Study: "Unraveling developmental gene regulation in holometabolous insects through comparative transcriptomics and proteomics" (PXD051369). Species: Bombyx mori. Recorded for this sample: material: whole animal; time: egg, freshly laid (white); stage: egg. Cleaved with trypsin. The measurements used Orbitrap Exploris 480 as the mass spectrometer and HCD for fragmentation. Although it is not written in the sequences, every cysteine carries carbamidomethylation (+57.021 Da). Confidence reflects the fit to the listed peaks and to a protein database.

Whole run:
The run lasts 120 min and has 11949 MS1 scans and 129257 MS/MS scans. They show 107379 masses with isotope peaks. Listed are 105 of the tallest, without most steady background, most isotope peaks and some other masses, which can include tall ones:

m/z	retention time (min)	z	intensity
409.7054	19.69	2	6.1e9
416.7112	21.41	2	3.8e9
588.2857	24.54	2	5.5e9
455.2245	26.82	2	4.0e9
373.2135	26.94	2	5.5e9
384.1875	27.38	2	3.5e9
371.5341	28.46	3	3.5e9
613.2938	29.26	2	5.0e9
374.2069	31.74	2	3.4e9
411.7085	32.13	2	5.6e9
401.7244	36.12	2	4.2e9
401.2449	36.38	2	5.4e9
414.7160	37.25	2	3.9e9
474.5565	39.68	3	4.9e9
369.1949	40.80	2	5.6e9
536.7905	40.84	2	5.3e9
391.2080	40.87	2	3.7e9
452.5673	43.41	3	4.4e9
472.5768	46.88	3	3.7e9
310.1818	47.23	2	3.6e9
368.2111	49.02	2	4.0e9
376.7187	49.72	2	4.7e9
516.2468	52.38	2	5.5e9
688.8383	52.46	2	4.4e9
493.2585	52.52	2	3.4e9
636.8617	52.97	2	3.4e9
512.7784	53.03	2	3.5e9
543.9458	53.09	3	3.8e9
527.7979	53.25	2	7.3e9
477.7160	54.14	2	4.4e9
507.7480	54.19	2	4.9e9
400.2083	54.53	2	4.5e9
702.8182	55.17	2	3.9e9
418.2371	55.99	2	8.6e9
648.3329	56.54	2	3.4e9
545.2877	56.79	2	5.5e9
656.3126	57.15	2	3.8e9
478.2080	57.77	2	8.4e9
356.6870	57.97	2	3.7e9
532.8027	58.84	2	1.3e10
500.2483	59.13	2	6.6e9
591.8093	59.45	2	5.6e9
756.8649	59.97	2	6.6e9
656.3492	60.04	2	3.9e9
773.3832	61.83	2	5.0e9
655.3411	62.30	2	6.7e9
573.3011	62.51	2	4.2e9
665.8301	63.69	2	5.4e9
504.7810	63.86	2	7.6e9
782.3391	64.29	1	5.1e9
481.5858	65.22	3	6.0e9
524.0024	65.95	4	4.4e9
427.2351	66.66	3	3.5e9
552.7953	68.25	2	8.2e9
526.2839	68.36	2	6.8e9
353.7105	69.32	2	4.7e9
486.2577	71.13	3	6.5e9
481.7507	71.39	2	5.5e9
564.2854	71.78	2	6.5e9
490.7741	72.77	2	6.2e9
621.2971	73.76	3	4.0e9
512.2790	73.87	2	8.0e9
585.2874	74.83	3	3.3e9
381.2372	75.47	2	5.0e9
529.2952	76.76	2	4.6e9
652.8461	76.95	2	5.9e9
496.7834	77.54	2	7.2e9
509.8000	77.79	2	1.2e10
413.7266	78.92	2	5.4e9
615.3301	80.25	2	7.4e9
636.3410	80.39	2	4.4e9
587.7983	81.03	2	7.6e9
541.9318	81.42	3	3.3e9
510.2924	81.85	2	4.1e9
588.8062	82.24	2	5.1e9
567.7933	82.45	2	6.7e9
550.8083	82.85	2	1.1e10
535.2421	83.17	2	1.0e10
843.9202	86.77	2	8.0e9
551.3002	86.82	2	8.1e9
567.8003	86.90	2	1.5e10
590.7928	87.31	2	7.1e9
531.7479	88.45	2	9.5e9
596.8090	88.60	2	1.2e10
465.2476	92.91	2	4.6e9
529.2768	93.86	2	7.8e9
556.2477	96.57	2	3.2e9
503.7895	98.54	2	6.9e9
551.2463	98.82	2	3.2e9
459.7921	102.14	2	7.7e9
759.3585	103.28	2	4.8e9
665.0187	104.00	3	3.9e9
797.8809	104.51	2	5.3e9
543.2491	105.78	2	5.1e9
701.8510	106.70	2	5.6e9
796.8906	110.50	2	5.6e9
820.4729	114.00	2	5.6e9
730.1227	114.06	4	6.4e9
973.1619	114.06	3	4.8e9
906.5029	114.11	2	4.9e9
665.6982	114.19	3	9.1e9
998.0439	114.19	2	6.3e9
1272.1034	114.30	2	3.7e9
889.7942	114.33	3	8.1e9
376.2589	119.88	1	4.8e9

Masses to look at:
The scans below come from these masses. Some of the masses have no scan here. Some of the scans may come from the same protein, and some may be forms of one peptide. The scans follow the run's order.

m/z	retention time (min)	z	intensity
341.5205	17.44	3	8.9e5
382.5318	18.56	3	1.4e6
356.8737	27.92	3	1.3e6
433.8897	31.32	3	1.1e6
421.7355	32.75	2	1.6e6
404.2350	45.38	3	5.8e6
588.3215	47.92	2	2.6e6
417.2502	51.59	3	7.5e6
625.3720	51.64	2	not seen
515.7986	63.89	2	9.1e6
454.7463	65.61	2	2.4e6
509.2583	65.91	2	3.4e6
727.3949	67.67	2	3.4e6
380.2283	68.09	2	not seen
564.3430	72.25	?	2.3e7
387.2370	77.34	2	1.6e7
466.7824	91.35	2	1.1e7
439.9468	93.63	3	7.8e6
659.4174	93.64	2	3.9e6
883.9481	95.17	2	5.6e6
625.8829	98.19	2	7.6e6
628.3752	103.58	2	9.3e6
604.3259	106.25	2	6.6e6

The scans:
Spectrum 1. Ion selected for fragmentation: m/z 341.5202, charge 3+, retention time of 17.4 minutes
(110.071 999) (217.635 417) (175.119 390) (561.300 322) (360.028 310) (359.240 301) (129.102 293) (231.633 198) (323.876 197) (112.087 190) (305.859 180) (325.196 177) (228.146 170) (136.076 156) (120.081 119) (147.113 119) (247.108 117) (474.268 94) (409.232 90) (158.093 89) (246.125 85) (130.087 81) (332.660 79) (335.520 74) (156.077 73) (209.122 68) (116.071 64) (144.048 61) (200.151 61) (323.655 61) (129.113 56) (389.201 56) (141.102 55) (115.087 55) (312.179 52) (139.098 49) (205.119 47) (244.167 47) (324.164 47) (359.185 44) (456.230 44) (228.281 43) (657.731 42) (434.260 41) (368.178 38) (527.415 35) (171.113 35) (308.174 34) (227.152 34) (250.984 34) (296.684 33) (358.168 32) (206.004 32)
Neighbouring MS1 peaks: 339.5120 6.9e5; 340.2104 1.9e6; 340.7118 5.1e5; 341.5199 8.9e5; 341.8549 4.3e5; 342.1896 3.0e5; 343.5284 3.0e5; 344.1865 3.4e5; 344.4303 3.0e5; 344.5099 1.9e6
Explained peaks:
- imm. H, 110.07
- y1, 175.12
- y5, 561.30
- y3, 359.24
- b4++, 231.63
- imm. R-NH3, 112.09
- b3, 325.20
- b2, 228.15
- y4, 474.27
- y1-NH3, 158.09
- b6++, 332.66
- precursor-H2O+++, 335.52
- a2, 200.15
- b6-H2O++, 323.66
- a1, 129.11
- y7-H2O++, 389.20
- b7++, 368.18
- b3-NH3, 308.17
Candidate: RAPHSDALR
Match probability: 99%
Next best: n/a

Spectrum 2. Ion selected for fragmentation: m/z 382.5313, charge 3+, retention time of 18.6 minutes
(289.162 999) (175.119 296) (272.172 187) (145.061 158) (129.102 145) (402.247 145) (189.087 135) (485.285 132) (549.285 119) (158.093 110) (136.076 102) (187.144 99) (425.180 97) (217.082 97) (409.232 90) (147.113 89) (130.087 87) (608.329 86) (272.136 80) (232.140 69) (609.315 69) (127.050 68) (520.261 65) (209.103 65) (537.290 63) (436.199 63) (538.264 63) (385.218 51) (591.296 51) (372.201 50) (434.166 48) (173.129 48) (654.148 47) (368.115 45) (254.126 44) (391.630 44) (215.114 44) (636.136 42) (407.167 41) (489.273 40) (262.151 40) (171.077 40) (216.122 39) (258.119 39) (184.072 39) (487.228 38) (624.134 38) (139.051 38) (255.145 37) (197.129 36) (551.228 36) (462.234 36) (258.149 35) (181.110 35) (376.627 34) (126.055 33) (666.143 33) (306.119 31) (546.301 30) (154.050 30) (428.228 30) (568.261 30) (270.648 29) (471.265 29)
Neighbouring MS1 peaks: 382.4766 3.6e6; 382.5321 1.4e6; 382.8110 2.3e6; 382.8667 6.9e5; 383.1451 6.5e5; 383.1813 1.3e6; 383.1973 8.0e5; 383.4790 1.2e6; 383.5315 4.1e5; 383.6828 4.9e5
Explained peaks:
- y1, 175.12
- y2, 272.17
- y1-NH3, 158.09
- b4, 425.18
- y3, 409.23
- y5, 608.33
- b2, 209.10
- y4, 537.29
- b5, 538.26
- b6-H2O, 591.30
- b4-H2O, 407.17
- y2-NH3, 255.15
- a2, 181.11
- b3-H2O, 306.12
Candidate: HADTLAQHPR
Match probability: 99%
Next best: n/a

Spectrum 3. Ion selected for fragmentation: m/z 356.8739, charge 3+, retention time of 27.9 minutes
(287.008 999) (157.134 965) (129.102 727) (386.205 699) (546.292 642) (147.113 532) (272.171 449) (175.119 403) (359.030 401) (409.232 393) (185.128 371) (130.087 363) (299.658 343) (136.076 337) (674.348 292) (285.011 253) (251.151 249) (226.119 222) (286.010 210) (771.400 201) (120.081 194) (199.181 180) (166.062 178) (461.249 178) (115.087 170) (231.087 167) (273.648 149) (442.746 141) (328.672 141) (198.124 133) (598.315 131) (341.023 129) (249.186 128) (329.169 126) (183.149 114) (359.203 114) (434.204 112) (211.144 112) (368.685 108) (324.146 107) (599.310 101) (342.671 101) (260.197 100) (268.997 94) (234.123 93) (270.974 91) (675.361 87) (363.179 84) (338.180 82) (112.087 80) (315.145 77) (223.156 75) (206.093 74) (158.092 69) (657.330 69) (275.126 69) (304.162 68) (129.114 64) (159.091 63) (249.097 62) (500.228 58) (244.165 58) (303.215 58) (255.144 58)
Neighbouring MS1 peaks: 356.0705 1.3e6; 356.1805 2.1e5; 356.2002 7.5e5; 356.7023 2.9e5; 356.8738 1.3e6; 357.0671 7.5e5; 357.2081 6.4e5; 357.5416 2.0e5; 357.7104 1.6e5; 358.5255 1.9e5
Explained peaks:
- a2, 157.13
- y6++, 386.21
- y4, 546.29
- y2, 272.17
- y1, 175.12
- y3, 409.23
- b2, 185.13
- y5, 674.35
- y6, 771.40
- y4++, 273.65
- y7++, 442.75
- internal PQH, 363.18
- imm. R-NH3, 112.09
- y1-NH3, 158.09
- imm. R, 129.11
- y2-NH3, 255.14
Candidate: ALLPQHHPR
Match probability: 99%
Next best: n/a

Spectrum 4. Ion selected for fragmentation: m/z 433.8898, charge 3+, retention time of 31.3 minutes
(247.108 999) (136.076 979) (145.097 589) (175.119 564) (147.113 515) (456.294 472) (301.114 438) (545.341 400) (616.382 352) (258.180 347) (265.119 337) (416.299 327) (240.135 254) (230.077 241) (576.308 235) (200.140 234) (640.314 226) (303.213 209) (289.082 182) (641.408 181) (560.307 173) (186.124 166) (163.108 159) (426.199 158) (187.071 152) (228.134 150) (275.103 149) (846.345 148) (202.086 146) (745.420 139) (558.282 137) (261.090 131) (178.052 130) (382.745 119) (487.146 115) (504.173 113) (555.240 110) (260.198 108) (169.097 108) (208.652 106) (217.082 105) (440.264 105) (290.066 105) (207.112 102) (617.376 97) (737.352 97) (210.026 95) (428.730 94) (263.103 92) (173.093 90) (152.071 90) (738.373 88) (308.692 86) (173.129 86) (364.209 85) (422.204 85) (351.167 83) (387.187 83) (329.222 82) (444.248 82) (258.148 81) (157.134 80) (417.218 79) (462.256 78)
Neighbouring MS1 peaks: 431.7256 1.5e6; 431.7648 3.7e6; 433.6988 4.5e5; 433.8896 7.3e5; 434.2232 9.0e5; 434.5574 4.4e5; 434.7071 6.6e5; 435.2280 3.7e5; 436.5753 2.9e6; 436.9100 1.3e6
Explained peaks:
- y1, 175.12
- y4, 545.34
- y5, 616.38
- y3, 416.30
- b2, 240.14
- y3-NH3++, 200.14
- y2, 303.21
- b4, 426.20
- y6, 745.42
- b5, 555.24
- y3++, 208.65
- y7-H2O++, 428.73
- y5++, 308.69
- y6-H2O++, 364.21
Candidate: [Gln->pyro-Glu]-QKADEEAELKR
Match probability: 99%
Next best: n/a

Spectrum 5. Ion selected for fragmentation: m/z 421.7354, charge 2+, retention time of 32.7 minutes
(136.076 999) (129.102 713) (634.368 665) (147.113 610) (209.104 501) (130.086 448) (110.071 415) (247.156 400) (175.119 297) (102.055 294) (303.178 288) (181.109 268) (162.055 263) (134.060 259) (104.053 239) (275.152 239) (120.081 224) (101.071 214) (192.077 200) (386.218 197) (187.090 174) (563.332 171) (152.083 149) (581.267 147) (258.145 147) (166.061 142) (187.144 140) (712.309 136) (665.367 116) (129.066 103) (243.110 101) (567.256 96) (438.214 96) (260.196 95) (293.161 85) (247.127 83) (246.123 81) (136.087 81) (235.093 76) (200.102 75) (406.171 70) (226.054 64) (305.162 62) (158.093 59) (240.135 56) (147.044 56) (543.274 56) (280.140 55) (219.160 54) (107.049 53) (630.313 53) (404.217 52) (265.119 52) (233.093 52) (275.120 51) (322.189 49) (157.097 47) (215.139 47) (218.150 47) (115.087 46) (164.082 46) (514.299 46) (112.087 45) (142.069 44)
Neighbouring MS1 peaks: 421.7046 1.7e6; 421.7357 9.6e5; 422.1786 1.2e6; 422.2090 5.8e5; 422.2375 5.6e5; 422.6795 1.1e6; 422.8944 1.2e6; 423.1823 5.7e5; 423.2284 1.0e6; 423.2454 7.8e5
Explained peaks:
- y5, 634.37
- b2, 209.10
- imm. H, 110.07
- y1, 175.12
- a2, 181.11
- imm. F, 120.08
- imm. Q, 101.07
- y6++, 386.22
- y4, 563.33
- y2-NH3, 305.16
- y1-NH3, 158.09
- b3, 280.14
- y2, 322.19
- imm. R-NH3, 112.09
Candidate: AHAQIFR
Match probability: 99%
Next best: n/a

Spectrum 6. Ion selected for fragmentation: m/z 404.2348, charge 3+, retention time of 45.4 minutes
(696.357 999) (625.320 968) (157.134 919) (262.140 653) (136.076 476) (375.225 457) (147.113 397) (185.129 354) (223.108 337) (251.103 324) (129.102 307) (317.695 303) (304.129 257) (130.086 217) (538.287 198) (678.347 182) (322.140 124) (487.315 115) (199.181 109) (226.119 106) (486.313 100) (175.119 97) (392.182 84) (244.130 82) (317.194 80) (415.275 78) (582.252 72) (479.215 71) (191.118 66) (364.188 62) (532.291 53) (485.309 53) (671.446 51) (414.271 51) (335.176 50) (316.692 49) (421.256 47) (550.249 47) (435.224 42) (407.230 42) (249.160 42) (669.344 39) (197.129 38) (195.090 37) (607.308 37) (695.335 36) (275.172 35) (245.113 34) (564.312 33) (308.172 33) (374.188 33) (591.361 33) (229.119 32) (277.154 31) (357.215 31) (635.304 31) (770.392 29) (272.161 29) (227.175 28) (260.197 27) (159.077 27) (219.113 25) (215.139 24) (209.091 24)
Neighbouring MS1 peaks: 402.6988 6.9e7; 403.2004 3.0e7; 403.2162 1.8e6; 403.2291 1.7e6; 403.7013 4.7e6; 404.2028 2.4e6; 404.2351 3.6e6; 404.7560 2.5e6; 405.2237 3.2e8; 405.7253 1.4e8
Explained peaks:
- a2, 199.18
- y1, 175.12
- y6++, 335.18
- y6, 669.34
- y7, 770.39
- b2, 227.18
Candidate: LLLTTHANTAR
Match probability: 90%
Next best: n/a
Further peaks fit a co-eluting peptide: LASYLDK, 2+, precursor 405.22. Ions: y1 147.11, b2 185.13, y2 262.14, b3 272.16, y3 375.23, b4 435.22, y4 538.29, y5 625.32, y6 696.36

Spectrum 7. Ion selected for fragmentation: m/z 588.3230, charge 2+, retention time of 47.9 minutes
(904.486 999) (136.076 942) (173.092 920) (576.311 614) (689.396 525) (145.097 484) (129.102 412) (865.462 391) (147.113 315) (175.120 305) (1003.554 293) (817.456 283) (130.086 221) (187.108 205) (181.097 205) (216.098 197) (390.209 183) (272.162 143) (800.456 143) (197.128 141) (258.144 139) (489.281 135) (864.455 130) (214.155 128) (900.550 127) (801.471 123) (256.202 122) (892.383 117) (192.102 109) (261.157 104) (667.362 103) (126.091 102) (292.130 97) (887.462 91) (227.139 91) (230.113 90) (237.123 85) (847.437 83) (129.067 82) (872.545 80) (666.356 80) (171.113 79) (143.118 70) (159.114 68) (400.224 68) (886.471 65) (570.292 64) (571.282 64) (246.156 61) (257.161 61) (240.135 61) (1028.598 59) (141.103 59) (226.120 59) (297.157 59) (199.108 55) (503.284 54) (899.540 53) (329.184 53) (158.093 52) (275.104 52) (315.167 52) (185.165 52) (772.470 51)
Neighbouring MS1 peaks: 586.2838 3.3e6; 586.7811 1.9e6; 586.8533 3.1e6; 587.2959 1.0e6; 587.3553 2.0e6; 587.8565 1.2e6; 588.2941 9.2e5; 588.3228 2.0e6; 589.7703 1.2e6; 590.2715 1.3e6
Explained peaks:
- y8, 904.49
- b2, 173.09
- y5, 576.31
- y6, 689.40
- a2, 145.10
- y1, 175.12
- y9, 1003.55
- y7, 817.46
- internal VS, 187.11
- internal SQ, 216.10
- y3, 390.21
- b3, 272.16
- internal AVS, 258.14
- y4, 489.28
- y8-NH3, 887.46
- internal AV, 171.11
- internal AV-CO, 143.12
- internal VS-CO, 159.11
- y7-H2O++, 400.22
- y8-H2O, 886.47
- internal AVS-H2O, 240.14
- internal VSQ-H2O, 297.16
- internal SQL, 329.18
- y1-NH3, 158.09
- internal VSQ, 315.17
Candidate: TAVSQLSVSQR
Match probability: 99%
Next best: n/a

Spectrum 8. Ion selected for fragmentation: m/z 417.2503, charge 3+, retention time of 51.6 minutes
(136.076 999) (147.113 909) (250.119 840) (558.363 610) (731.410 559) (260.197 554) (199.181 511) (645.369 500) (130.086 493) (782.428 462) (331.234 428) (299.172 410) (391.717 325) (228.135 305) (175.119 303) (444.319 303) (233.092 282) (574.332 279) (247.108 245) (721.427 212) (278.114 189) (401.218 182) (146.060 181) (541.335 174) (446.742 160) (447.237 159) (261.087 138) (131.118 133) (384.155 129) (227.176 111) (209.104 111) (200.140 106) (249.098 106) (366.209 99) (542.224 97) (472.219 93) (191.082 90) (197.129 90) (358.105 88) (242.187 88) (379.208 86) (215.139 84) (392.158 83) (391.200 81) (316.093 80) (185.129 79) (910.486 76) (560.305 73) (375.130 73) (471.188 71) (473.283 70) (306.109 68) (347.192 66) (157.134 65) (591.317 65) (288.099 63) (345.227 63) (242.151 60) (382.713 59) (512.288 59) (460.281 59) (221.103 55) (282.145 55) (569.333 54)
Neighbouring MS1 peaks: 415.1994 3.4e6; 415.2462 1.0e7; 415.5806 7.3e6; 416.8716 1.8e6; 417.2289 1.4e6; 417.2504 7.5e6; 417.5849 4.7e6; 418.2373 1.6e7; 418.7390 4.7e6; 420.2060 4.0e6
Explained peaks:
- a2, 199.18
- y6, 645.37
- y7, 782.43
- internal QAV, 299.17
- y7++, 391.72
- y1, 175.12
- y5, 574.33
- y8-H2O++, 446.74
- y8-NH3++, 447.24
- b2, 227.18
- internal LQH, 379.21
- y8, 910.49
- y4, 473.28
- y3, 345.23
- y7-H2O++, 382.71
- y9++, 512.29
Candidate: LLLQHATQAVR
Match probability: 99%
Next best: n/a

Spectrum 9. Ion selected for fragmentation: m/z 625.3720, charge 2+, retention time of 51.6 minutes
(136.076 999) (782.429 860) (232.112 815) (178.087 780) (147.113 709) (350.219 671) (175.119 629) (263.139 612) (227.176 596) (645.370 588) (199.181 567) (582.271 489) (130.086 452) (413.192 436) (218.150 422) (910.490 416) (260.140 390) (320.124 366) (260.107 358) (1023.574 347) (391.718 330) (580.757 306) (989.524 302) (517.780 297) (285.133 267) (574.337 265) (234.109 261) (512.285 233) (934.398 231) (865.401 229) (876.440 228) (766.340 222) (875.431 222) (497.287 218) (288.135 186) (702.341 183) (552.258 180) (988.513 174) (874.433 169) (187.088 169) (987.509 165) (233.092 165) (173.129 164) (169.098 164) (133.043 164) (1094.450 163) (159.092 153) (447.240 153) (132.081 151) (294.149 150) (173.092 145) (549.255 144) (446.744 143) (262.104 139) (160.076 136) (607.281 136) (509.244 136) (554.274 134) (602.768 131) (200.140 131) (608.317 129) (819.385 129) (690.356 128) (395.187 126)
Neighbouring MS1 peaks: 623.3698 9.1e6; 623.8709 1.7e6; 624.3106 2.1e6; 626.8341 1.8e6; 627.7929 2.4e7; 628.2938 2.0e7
Same neutral mass as scan 8, in a different charge state and at about the same time. Shared peaks include scan 8's b2, y1, y5, y6, y7, y7++, y8 and y9++.
Explained peaks:
- y7, 782.43
- y1, 175.12
- b2, 227.18
- y6, 645.37
- a2, 199.18
- y8, 910.49
- y9, 1023.57
- y7++, 391.72
- y5, 574.34
- y9++, 512.29
- y8-NH3++, 447.24
- y8-H2O++, 446.74
Candidate: LLLQHATQAVR
Match probability: 99%
Next best: n/a

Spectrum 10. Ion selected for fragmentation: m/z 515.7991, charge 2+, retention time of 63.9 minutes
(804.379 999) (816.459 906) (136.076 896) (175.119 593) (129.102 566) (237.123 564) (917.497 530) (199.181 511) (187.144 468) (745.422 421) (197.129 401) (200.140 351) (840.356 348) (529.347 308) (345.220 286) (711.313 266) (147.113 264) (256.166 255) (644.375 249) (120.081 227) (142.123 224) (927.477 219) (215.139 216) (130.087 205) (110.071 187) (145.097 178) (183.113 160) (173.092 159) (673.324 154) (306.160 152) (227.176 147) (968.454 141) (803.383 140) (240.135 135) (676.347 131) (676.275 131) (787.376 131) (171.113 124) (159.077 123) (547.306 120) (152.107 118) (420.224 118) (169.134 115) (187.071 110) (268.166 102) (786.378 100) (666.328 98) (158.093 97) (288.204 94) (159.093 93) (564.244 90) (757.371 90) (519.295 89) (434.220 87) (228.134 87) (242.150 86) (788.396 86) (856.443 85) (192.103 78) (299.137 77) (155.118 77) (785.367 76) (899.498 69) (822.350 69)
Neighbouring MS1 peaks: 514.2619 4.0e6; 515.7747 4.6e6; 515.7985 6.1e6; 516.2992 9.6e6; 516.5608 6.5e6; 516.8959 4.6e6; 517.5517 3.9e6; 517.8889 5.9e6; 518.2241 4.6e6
Explained peaks:
- y7, 816.46
- y1, 175.12
- a2, 187.14
- y6, 745.42
- b2-H2O, 197.13
- y4, 529.35
- y5, 644.38
- b2, 215.14
- b3-H2O, 268.17
- y1-NH3, 158.09
- y2, 288.20
- y8-H2O, 899.50
Candidate: LTATDQLLR
Match probability: 99%
Next best: n/a
Further peaks fit a co-eluting peptide: TYDAEKEFEEMR, 3+, precursor 516.56. Ions: y2 306.16, y4 564.24, y5 711.31, y6 840.36, y7 968.45

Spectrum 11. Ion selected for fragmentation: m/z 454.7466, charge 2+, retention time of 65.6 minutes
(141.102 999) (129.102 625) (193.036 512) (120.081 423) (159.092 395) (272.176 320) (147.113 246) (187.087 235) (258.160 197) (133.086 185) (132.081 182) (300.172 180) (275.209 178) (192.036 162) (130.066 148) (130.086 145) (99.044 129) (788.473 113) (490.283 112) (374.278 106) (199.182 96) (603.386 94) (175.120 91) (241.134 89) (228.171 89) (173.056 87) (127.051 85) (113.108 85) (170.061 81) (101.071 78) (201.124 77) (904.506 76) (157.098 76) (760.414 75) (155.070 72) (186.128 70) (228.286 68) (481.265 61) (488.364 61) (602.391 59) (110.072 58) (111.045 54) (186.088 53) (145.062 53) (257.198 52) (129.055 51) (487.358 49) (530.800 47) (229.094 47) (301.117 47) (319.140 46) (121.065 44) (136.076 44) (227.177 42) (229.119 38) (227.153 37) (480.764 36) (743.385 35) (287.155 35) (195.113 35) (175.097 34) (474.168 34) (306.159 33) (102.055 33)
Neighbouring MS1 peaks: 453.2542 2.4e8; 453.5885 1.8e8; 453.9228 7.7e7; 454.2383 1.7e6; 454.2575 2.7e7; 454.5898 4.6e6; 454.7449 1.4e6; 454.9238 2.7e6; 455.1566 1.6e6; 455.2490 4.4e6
Explained peaks:
- imm. F, 120.08
- b2-H2O, 187.09
- y4, 490.28
- y1, 175.12
- y7, 760.41
- b3, 319.14
- y7-NH3, 743.39
- y2, 306.16
Candidate: FGNVAIMR with an M+1 precursor
Match probability: 65%
Next best: something else, probability 35%

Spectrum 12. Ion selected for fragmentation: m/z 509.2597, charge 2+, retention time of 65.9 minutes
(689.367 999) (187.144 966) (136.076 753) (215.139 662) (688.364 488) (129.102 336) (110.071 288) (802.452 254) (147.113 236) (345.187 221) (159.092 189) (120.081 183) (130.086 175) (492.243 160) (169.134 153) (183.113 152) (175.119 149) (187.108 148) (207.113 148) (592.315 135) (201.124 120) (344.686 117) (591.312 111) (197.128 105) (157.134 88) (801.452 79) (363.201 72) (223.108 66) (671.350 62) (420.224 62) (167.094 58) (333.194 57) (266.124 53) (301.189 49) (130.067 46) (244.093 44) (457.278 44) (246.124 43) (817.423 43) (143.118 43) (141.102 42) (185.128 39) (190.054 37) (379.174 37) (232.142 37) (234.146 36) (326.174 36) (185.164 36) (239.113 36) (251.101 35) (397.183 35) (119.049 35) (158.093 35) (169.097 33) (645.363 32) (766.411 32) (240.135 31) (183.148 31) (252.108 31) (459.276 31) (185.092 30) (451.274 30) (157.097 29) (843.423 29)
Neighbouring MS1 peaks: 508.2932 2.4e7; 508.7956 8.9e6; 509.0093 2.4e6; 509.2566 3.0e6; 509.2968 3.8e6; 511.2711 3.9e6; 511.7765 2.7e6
Explained peaks: none made
Candidate: none found
Part of the spectrum fits: TLLPVETSR, 2+, precursor 508.29. Ions: y1 175.12, b2 215.14, y3 363.20, y4 492.24, y5 591.31, y6 688.36, y7 801.45

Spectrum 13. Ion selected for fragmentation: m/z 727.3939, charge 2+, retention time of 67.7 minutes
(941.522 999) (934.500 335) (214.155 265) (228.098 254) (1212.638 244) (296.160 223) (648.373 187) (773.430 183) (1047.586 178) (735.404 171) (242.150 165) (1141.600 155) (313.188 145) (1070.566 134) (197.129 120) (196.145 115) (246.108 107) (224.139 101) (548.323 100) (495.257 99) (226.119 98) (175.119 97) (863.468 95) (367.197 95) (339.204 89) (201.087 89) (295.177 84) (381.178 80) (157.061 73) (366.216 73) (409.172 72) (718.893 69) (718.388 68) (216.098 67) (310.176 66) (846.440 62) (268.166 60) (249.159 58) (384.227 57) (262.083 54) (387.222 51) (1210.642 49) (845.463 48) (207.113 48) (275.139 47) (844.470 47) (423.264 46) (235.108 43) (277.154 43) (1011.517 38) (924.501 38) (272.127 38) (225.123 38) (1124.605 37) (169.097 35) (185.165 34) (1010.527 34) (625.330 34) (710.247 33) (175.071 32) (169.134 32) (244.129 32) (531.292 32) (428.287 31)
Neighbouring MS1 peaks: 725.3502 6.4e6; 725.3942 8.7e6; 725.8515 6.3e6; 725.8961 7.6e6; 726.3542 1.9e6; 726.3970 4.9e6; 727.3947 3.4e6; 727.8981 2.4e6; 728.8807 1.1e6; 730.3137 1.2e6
Explained peaks:
- y8, 941.52
- a2, 214.16
- y11, 1212.64
- b3-NH3, 296.16
- y6, 773.43
- b2, 242.15
- y10, 1141.60
- b3, 313.19
- y9, 1070.57
- b2-H2O, 224.14
- y4, 548.32
- b5-H2O, 495.26
- internal PQ, 226.12
- y1, 175.12
- b4-NH3, 367.20
- internal QPL, 339.20
- internal AE, 201.09
- b3-H2O, 295.18
- b4-H2O, 366.22
- precursor-H2O++ 13C, 718.89
- precursor-H2O++, 718.39
- internal LY-CO, 249.16
- b4, 384.23
- y6++, 387.22
- y7, 844.47
- internal LY, 277.15
- y8-NH3, 924.50
- internal AAE, 272.13
- b2-NH3, 225.12
- internal PA, 169.10
- y4-NH3, 531.29
Candidate: QLAAEPAPQPLYR
Match probability: 99%
Next best: n/a
Further peaks fit a co-eluting peptide: SSAYLAQSPQLYK, 2+, precursor 728.37. Ions: b2 175.07, b3 246.11, y2 310.18, b4 409.17, y3 423.26, y5 648.37, y6 735.40, y7 863.47, y8 934.50, y9 1047.59, y10 1210.64

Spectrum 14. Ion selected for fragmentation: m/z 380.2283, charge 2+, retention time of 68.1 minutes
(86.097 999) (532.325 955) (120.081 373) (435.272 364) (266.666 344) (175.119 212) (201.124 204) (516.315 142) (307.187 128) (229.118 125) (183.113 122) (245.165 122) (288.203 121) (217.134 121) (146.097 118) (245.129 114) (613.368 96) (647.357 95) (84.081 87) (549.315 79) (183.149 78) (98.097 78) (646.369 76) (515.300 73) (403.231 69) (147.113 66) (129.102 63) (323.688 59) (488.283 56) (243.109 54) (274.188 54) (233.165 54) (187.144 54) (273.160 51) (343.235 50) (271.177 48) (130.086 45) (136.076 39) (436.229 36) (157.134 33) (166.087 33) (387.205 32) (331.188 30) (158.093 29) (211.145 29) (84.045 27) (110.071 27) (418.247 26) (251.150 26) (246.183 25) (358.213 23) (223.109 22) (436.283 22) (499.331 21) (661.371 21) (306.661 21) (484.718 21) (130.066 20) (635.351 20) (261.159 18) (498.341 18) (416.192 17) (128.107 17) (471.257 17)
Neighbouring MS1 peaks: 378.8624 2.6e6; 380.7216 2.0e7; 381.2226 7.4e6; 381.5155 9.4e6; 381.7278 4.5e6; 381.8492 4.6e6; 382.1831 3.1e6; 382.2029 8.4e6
Explained peaks: none made
Candidate: unidentified

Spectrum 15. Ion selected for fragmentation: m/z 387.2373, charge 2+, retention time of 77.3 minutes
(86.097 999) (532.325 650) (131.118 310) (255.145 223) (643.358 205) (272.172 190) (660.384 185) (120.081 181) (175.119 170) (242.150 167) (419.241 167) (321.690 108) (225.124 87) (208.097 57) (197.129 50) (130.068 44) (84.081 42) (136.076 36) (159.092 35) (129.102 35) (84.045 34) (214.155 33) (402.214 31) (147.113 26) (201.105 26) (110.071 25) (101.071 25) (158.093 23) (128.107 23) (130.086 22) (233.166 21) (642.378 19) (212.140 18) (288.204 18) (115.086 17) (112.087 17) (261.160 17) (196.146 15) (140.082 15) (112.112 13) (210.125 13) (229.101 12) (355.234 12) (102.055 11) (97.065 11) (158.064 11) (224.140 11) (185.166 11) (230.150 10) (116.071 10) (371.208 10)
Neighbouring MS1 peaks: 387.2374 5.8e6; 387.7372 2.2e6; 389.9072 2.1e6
Explained peaks:
- imm. L/I, 86.10
- y4, 532.33
- y6-NH3, 643.36
- y6, 660.38
- y1, 175.12
- b3, 242.15
- y3, 419.24
- a3, 214.16
- y3-NH3, 402.21
- y1-NH3, 158.09
- imm. R-NH3, 112.09
- b4, 355.23
- b3-H2O, 224.14
Candidate: LGAIIMR
Match probability: 95%
Next best: n/a

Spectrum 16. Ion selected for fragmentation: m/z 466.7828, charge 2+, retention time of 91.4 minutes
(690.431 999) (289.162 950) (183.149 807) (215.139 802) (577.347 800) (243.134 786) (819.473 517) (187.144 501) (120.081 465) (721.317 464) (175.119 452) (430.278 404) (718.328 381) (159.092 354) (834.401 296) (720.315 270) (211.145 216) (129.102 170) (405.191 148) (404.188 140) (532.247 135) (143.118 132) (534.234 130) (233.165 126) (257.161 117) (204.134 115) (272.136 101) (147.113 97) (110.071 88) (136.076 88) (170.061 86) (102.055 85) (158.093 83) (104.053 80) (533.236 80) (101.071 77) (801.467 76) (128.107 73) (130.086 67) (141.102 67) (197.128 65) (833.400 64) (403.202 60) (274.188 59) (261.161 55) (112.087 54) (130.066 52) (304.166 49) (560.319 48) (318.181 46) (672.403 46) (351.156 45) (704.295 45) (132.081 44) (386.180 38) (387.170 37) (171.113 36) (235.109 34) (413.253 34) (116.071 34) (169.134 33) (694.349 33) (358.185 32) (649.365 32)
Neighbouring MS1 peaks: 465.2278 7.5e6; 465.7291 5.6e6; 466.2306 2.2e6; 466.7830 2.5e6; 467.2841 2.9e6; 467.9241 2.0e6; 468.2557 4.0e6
Explained peaks:
- y6, 690.43
- a2, 215.14
- y5, 577.35
- b2, 243.13
- y7, 819.47
- imm. F, 120.08
- y1, 175.12
- y4, 430.28
- internal IF-CO, 233.17
- y2-NH3, 257.16
- imm. E, 102.06
- y1-NH3, 158.09
- y7-H2O, 801.47
- y2, 274.19
- internal IF, 261.16
- imm. R-NH3, 112.09
- internal FGV, 304.17
- y5-NH3, 560.32
- internal IFG, 318.18
- y4-NH3, 413.25
Candidate: IEIFGVVR
Match probability: 99%
Next best: n/a

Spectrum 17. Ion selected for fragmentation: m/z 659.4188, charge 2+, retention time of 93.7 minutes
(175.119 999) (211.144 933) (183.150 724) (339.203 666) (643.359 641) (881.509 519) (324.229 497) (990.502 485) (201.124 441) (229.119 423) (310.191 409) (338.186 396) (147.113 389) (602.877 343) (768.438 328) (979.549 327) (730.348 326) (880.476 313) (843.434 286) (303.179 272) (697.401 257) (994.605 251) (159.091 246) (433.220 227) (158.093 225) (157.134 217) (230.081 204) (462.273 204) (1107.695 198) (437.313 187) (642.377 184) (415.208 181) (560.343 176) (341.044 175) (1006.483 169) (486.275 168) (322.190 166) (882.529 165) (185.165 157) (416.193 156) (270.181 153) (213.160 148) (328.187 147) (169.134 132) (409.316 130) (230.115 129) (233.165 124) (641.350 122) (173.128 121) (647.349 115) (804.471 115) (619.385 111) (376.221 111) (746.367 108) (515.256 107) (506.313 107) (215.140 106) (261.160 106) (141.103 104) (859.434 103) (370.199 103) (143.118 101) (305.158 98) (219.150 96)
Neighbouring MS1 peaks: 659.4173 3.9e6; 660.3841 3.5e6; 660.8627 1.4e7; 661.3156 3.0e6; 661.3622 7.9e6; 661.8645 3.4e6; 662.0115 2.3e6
Explained peaks:
- b2, 211.14
- a2, 183.15
- b3, 324.23
- y1, 147.11
- y11++, 602.88
- y7, 768.44
- y6, 697.40
- y9, 994.61
- y10, 1107.70
- b4, 437.31
- y5, 560.34
- internal LAH, 322.19
- a4, 409.32
- y3, 376.22
Candidate: LPLLLAHALTQK
Match probability: 99%
Next best: n/a

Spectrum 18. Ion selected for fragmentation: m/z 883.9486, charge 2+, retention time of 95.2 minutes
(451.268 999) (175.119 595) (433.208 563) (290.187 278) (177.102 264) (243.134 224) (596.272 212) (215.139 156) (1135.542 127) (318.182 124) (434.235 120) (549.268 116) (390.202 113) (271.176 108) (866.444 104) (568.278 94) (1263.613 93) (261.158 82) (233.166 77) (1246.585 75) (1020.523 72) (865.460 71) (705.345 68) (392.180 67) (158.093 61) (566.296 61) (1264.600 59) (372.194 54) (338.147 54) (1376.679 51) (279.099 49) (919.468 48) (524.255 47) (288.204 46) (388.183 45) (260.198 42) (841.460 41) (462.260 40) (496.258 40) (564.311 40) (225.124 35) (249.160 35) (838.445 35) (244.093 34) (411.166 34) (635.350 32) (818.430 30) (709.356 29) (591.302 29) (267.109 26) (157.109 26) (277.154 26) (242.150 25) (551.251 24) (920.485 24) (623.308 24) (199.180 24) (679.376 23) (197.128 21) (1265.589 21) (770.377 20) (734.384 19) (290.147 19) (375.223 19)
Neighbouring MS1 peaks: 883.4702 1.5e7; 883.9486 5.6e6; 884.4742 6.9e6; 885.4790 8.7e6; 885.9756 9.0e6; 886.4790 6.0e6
Explained peaks:
- b2, 243.13
- a2, 215.14
- y10, 1135.54
- b3, 390.20
- y10++, 568.28
- y11, 1263.61
- y11-NH3, 1246.59
- y9, 1020.52
- y6, 705.35
- b3-H2O, 372.19
- y12, 1376.68
- y8, 919.47
- y2, 260.20
- y4, 462.26
- b2-H2O, 225.12
- y7, 818.43
- y5, 591.30
- y11-H2O++, 623.31
- y3, 375.22
Candidate: ELFLQDTTLNESDLK with an M+1 precursor
Match probability: 99%
Next best: n/a

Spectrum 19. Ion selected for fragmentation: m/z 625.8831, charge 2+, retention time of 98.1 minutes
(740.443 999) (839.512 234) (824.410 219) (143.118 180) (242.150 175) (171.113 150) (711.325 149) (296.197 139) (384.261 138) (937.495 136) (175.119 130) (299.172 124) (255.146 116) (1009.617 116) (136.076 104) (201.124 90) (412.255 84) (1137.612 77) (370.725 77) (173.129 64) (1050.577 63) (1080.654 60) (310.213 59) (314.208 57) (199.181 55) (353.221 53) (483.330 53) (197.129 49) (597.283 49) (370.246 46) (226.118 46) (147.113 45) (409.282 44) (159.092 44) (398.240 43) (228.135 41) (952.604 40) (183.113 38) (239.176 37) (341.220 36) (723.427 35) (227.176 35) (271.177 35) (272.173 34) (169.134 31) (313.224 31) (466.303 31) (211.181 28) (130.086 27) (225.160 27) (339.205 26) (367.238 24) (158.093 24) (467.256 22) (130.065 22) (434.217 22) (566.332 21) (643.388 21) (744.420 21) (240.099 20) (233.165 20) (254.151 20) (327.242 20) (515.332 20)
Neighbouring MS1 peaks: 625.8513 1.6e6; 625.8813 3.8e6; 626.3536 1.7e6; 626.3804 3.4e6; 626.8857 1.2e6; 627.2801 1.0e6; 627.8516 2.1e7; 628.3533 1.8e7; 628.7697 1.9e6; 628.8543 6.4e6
Explained peaks:
- y6, 740.44
- y7, 839.51
- a2, 143.12
- b3, 242.15
- b2, 171.11
- a5, 384.26
- y1, 175.12
- b4, 299.17
- y9, 1009.62
- b5, 412.26
- y6++, 370.73
- y10, 1080.65
- internal LVP, 310.21
- internal VP, 197.13
- internal PQ, 226.12
- internal QV, 228.14
- y8, 952.60
- internal LQV, 341.22
- a4, 271.18
- internal VP-CO, 169.13
- internal PQL, 339.21
- y1-NH3, 158.09
- internal PQLQV, 566.33
- y5, 643.39
- y4, 515.33
Candidate: GLAGLVPQLQVR
Match probability: 99%
Next best: n/a
Further peaks fit a co-eluting peptide: ISLLLNYQMR, 2+, precursor 625.85. Ions: b2 201.12, b3 314.21, y3 434.22, y4 597.28, y5 711.33, y6 824.41, y7 937.50, y8 1050.58, y9 1137.61

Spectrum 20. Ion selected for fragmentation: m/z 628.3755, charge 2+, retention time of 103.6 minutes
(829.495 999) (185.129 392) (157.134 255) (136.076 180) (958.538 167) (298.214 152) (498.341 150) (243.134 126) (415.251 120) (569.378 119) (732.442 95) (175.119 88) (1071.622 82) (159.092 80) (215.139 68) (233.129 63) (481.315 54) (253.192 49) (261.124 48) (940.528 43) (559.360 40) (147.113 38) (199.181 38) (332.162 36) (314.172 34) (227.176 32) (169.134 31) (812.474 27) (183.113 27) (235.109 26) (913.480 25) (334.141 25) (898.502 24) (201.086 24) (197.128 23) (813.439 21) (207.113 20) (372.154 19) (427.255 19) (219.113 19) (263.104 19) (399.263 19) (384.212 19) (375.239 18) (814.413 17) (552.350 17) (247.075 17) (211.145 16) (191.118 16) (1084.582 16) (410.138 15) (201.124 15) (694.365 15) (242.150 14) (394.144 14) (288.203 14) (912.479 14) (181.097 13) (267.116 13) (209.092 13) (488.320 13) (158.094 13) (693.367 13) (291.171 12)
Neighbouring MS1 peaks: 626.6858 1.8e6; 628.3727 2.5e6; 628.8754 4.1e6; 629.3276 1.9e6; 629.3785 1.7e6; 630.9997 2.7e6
Explained peaks:
- y7, 829.50
- b2, 185.13
- a2, 157.13
- imm. Y, 136.08
- y8, 958.54
- b3, 298.21
- y4, 498.34
- internal LE, 243.13
- y7++, 415.25
- y5, 569.38
- y6, 732.44
- y1, 175.12
- y9, 1071.62
- internal LE-CO, 215.14
- internal PY-CO, 233.13
- y4-NH3, 481.32
- internal PY, 261.12
- y8-H2O, 940.53
- internal LL-CO, 199.18
- internal PYA, 332.16
- internal LL, 227.18
- y7-NH3, 812.47
- internal YA, 235.11
- internal YA-CO, 207.11
- b4, 427.26
- a4, 399.26
- y5-NH3, 552.35
- internal PL, 211.15
- y2, 288.20
- y1-NH3, 158.09
Candidate: ALLEPYAPLLR
Match probability: 99%
Next best: n/a

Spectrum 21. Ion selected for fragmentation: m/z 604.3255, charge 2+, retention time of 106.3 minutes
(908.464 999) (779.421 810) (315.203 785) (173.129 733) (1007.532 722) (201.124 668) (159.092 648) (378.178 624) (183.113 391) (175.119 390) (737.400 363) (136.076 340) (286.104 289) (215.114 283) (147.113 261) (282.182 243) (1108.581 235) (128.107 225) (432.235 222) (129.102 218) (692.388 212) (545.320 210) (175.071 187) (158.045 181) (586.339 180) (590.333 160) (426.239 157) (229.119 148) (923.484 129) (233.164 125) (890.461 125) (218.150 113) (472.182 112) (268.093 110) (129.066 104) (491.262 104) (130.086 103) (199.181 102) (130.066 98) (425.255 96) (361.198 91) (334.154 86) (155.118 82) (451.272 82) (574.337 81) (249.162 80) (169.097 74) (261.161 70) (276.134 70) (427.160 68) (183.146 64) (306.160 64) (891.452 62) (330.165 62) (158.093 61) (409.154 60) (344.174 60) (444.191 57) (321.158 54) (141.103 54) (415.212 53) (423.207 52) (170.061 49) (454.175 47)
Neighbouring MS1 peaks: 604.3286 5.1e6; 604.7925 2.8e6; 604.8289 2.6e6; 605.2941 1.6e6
Explained peaks:
- y7, 908.46
- y6, 779.42
- a2, 173.13
- y8, 1007.53
- b2, 201.12
- imm. W, 159.09
- b2-H2O, 183.11
- y1, 175.12
- b3-H2O, 282.18
- y9, 1108.58
- y3, 432.24
- y5, 692.39
- y4, 545.32
- internal VE, 229.12
- internal FL-CO, 233.16
- y7-H2O, 890.46
- y2, 361.20
- internal FL, 261.16
- internal TVE, 330.17
- y1-NH3, 158.09
- y2-NH3, 344.17
- y3-NH3, 415.21
Candidate: VTVESFLAWR
Match probability: 99%
Next best: n/a

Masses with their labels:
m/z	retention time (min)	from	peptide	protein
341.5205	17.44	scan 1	RAPHSDALR	Eukaryotic translation initiation factor 4 gamma 2 (A0A8R2HQR7)
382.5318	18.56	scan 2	HADTLAQHPR	Enhancer of mRNA-decapping protein 4 (A0A8R2LUB9)
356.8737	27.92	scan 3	ALLPQHHPR	Eukaryotic translation initiation factor 4 gamma 2 (A0A8R2HQR7)
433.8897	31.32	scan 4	[Gln->pyro-Glu]-QKADEEAELKR	RWD domain-containing protein (A0A8R2APD0)
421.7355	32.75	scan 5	AHAQIFR	Enhancer of mRNA-decapping protein 4 (A0A8R2LUB9)
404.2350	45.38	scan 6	LLLTTHANTAR	Enhancer of mRNA-decapping protein 4 (A0A8R2LUB9)
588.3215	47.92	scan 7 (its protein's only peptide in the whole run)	TAVSQLSVSQR	Juvenile hormone esterase binding protein (Q1HPM8) (rests on one peptide)
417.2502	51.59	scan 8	LLLQHATQAVR	Enhancer of mRNA-decapping protein 4 (A0A8R2LUB9)
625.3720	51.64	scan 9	LLLQHATQAVR	Enhancer of mRNA-decapping protein 4 (A0A8R2LUB9)
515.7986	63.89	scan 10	LTATDQLLR	Enhancer of mRNA-decapping protein 4 (A0A8R2LUB9)
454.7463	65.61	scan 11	FGNVAIMR with an M+1 precursor (uncertain)	Splicing factor 3B subunit 3 (A0A8R2ARV7), if the peptide is right
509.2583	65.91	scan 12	unlabelled	-
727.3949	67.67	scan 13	QLAAEPAPQPLYR	Eukaryotic translation initiation factor 4 gamma 2 (A0A8R2HQR7)
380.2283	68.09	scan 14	unlabelled	-
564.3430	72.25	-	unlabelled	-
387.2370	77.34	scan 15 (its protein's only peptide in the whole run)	LGAIIMR	Uncharacterized protein (A0A8R2AJD1) (rests on one peptide)
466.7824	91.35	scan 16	IEIFGVVR	Splicing factor 3B subunit 3 (A0A8R2ARV7)
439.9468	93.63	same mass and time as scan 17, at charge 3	LPLLLAHALTQK	Eukaryotic translation initiation factor 4 gamma 2 (A0A8R2HQR7)
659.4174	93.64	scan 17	LPLLLAHALTQK	Eukaryotic translation initiation factor 4 gamma 2 (A0A8R2HQR7)
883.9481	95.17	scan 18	ELFLQDTTLNESDLK with an M+1 precursor	RWD domain-containing protein (A0A8R2APD0)
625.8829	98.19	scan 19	GLAGLVPQLQVR	Eukaryotic translation initiation factor 4 gamma 2 (A0A8R2HQR7)
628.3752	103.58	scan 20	ALLEPYAPLLR	Eukaryotic translation initiation factor 4 gamma 2 (A0A8R2HQR7)
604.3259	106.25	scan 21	VTVESFLAWR	RWD domain-containing protein (A0A8R2APD0)

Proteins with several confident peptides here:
- Scans 1, 3, 13, 17, 19 and 20: 6 peptides of Eukaryotic translation initiation factor 4 gamma 2 (A0A8R2HQR7). These scans cover residues 400-429, 495-506, 512-524 and 573-583 of its 672 residues.
- Scans 2, 5, 6, 8, 9 and 10: 5 peptides of Enhancer of mRNA-decapping protein 4 (A0A8R2LUB9). These scans cover residues 199-209, 798-806, 853-859 and 902-922 of its 1101 residues.
- Scans 4, 18 and 21: 3 peptides of RWD domain-containing protein (101745778, A0A8R2APD0). These scans cover residues 131-141, 147-156 and 183-197 of its 238 residues.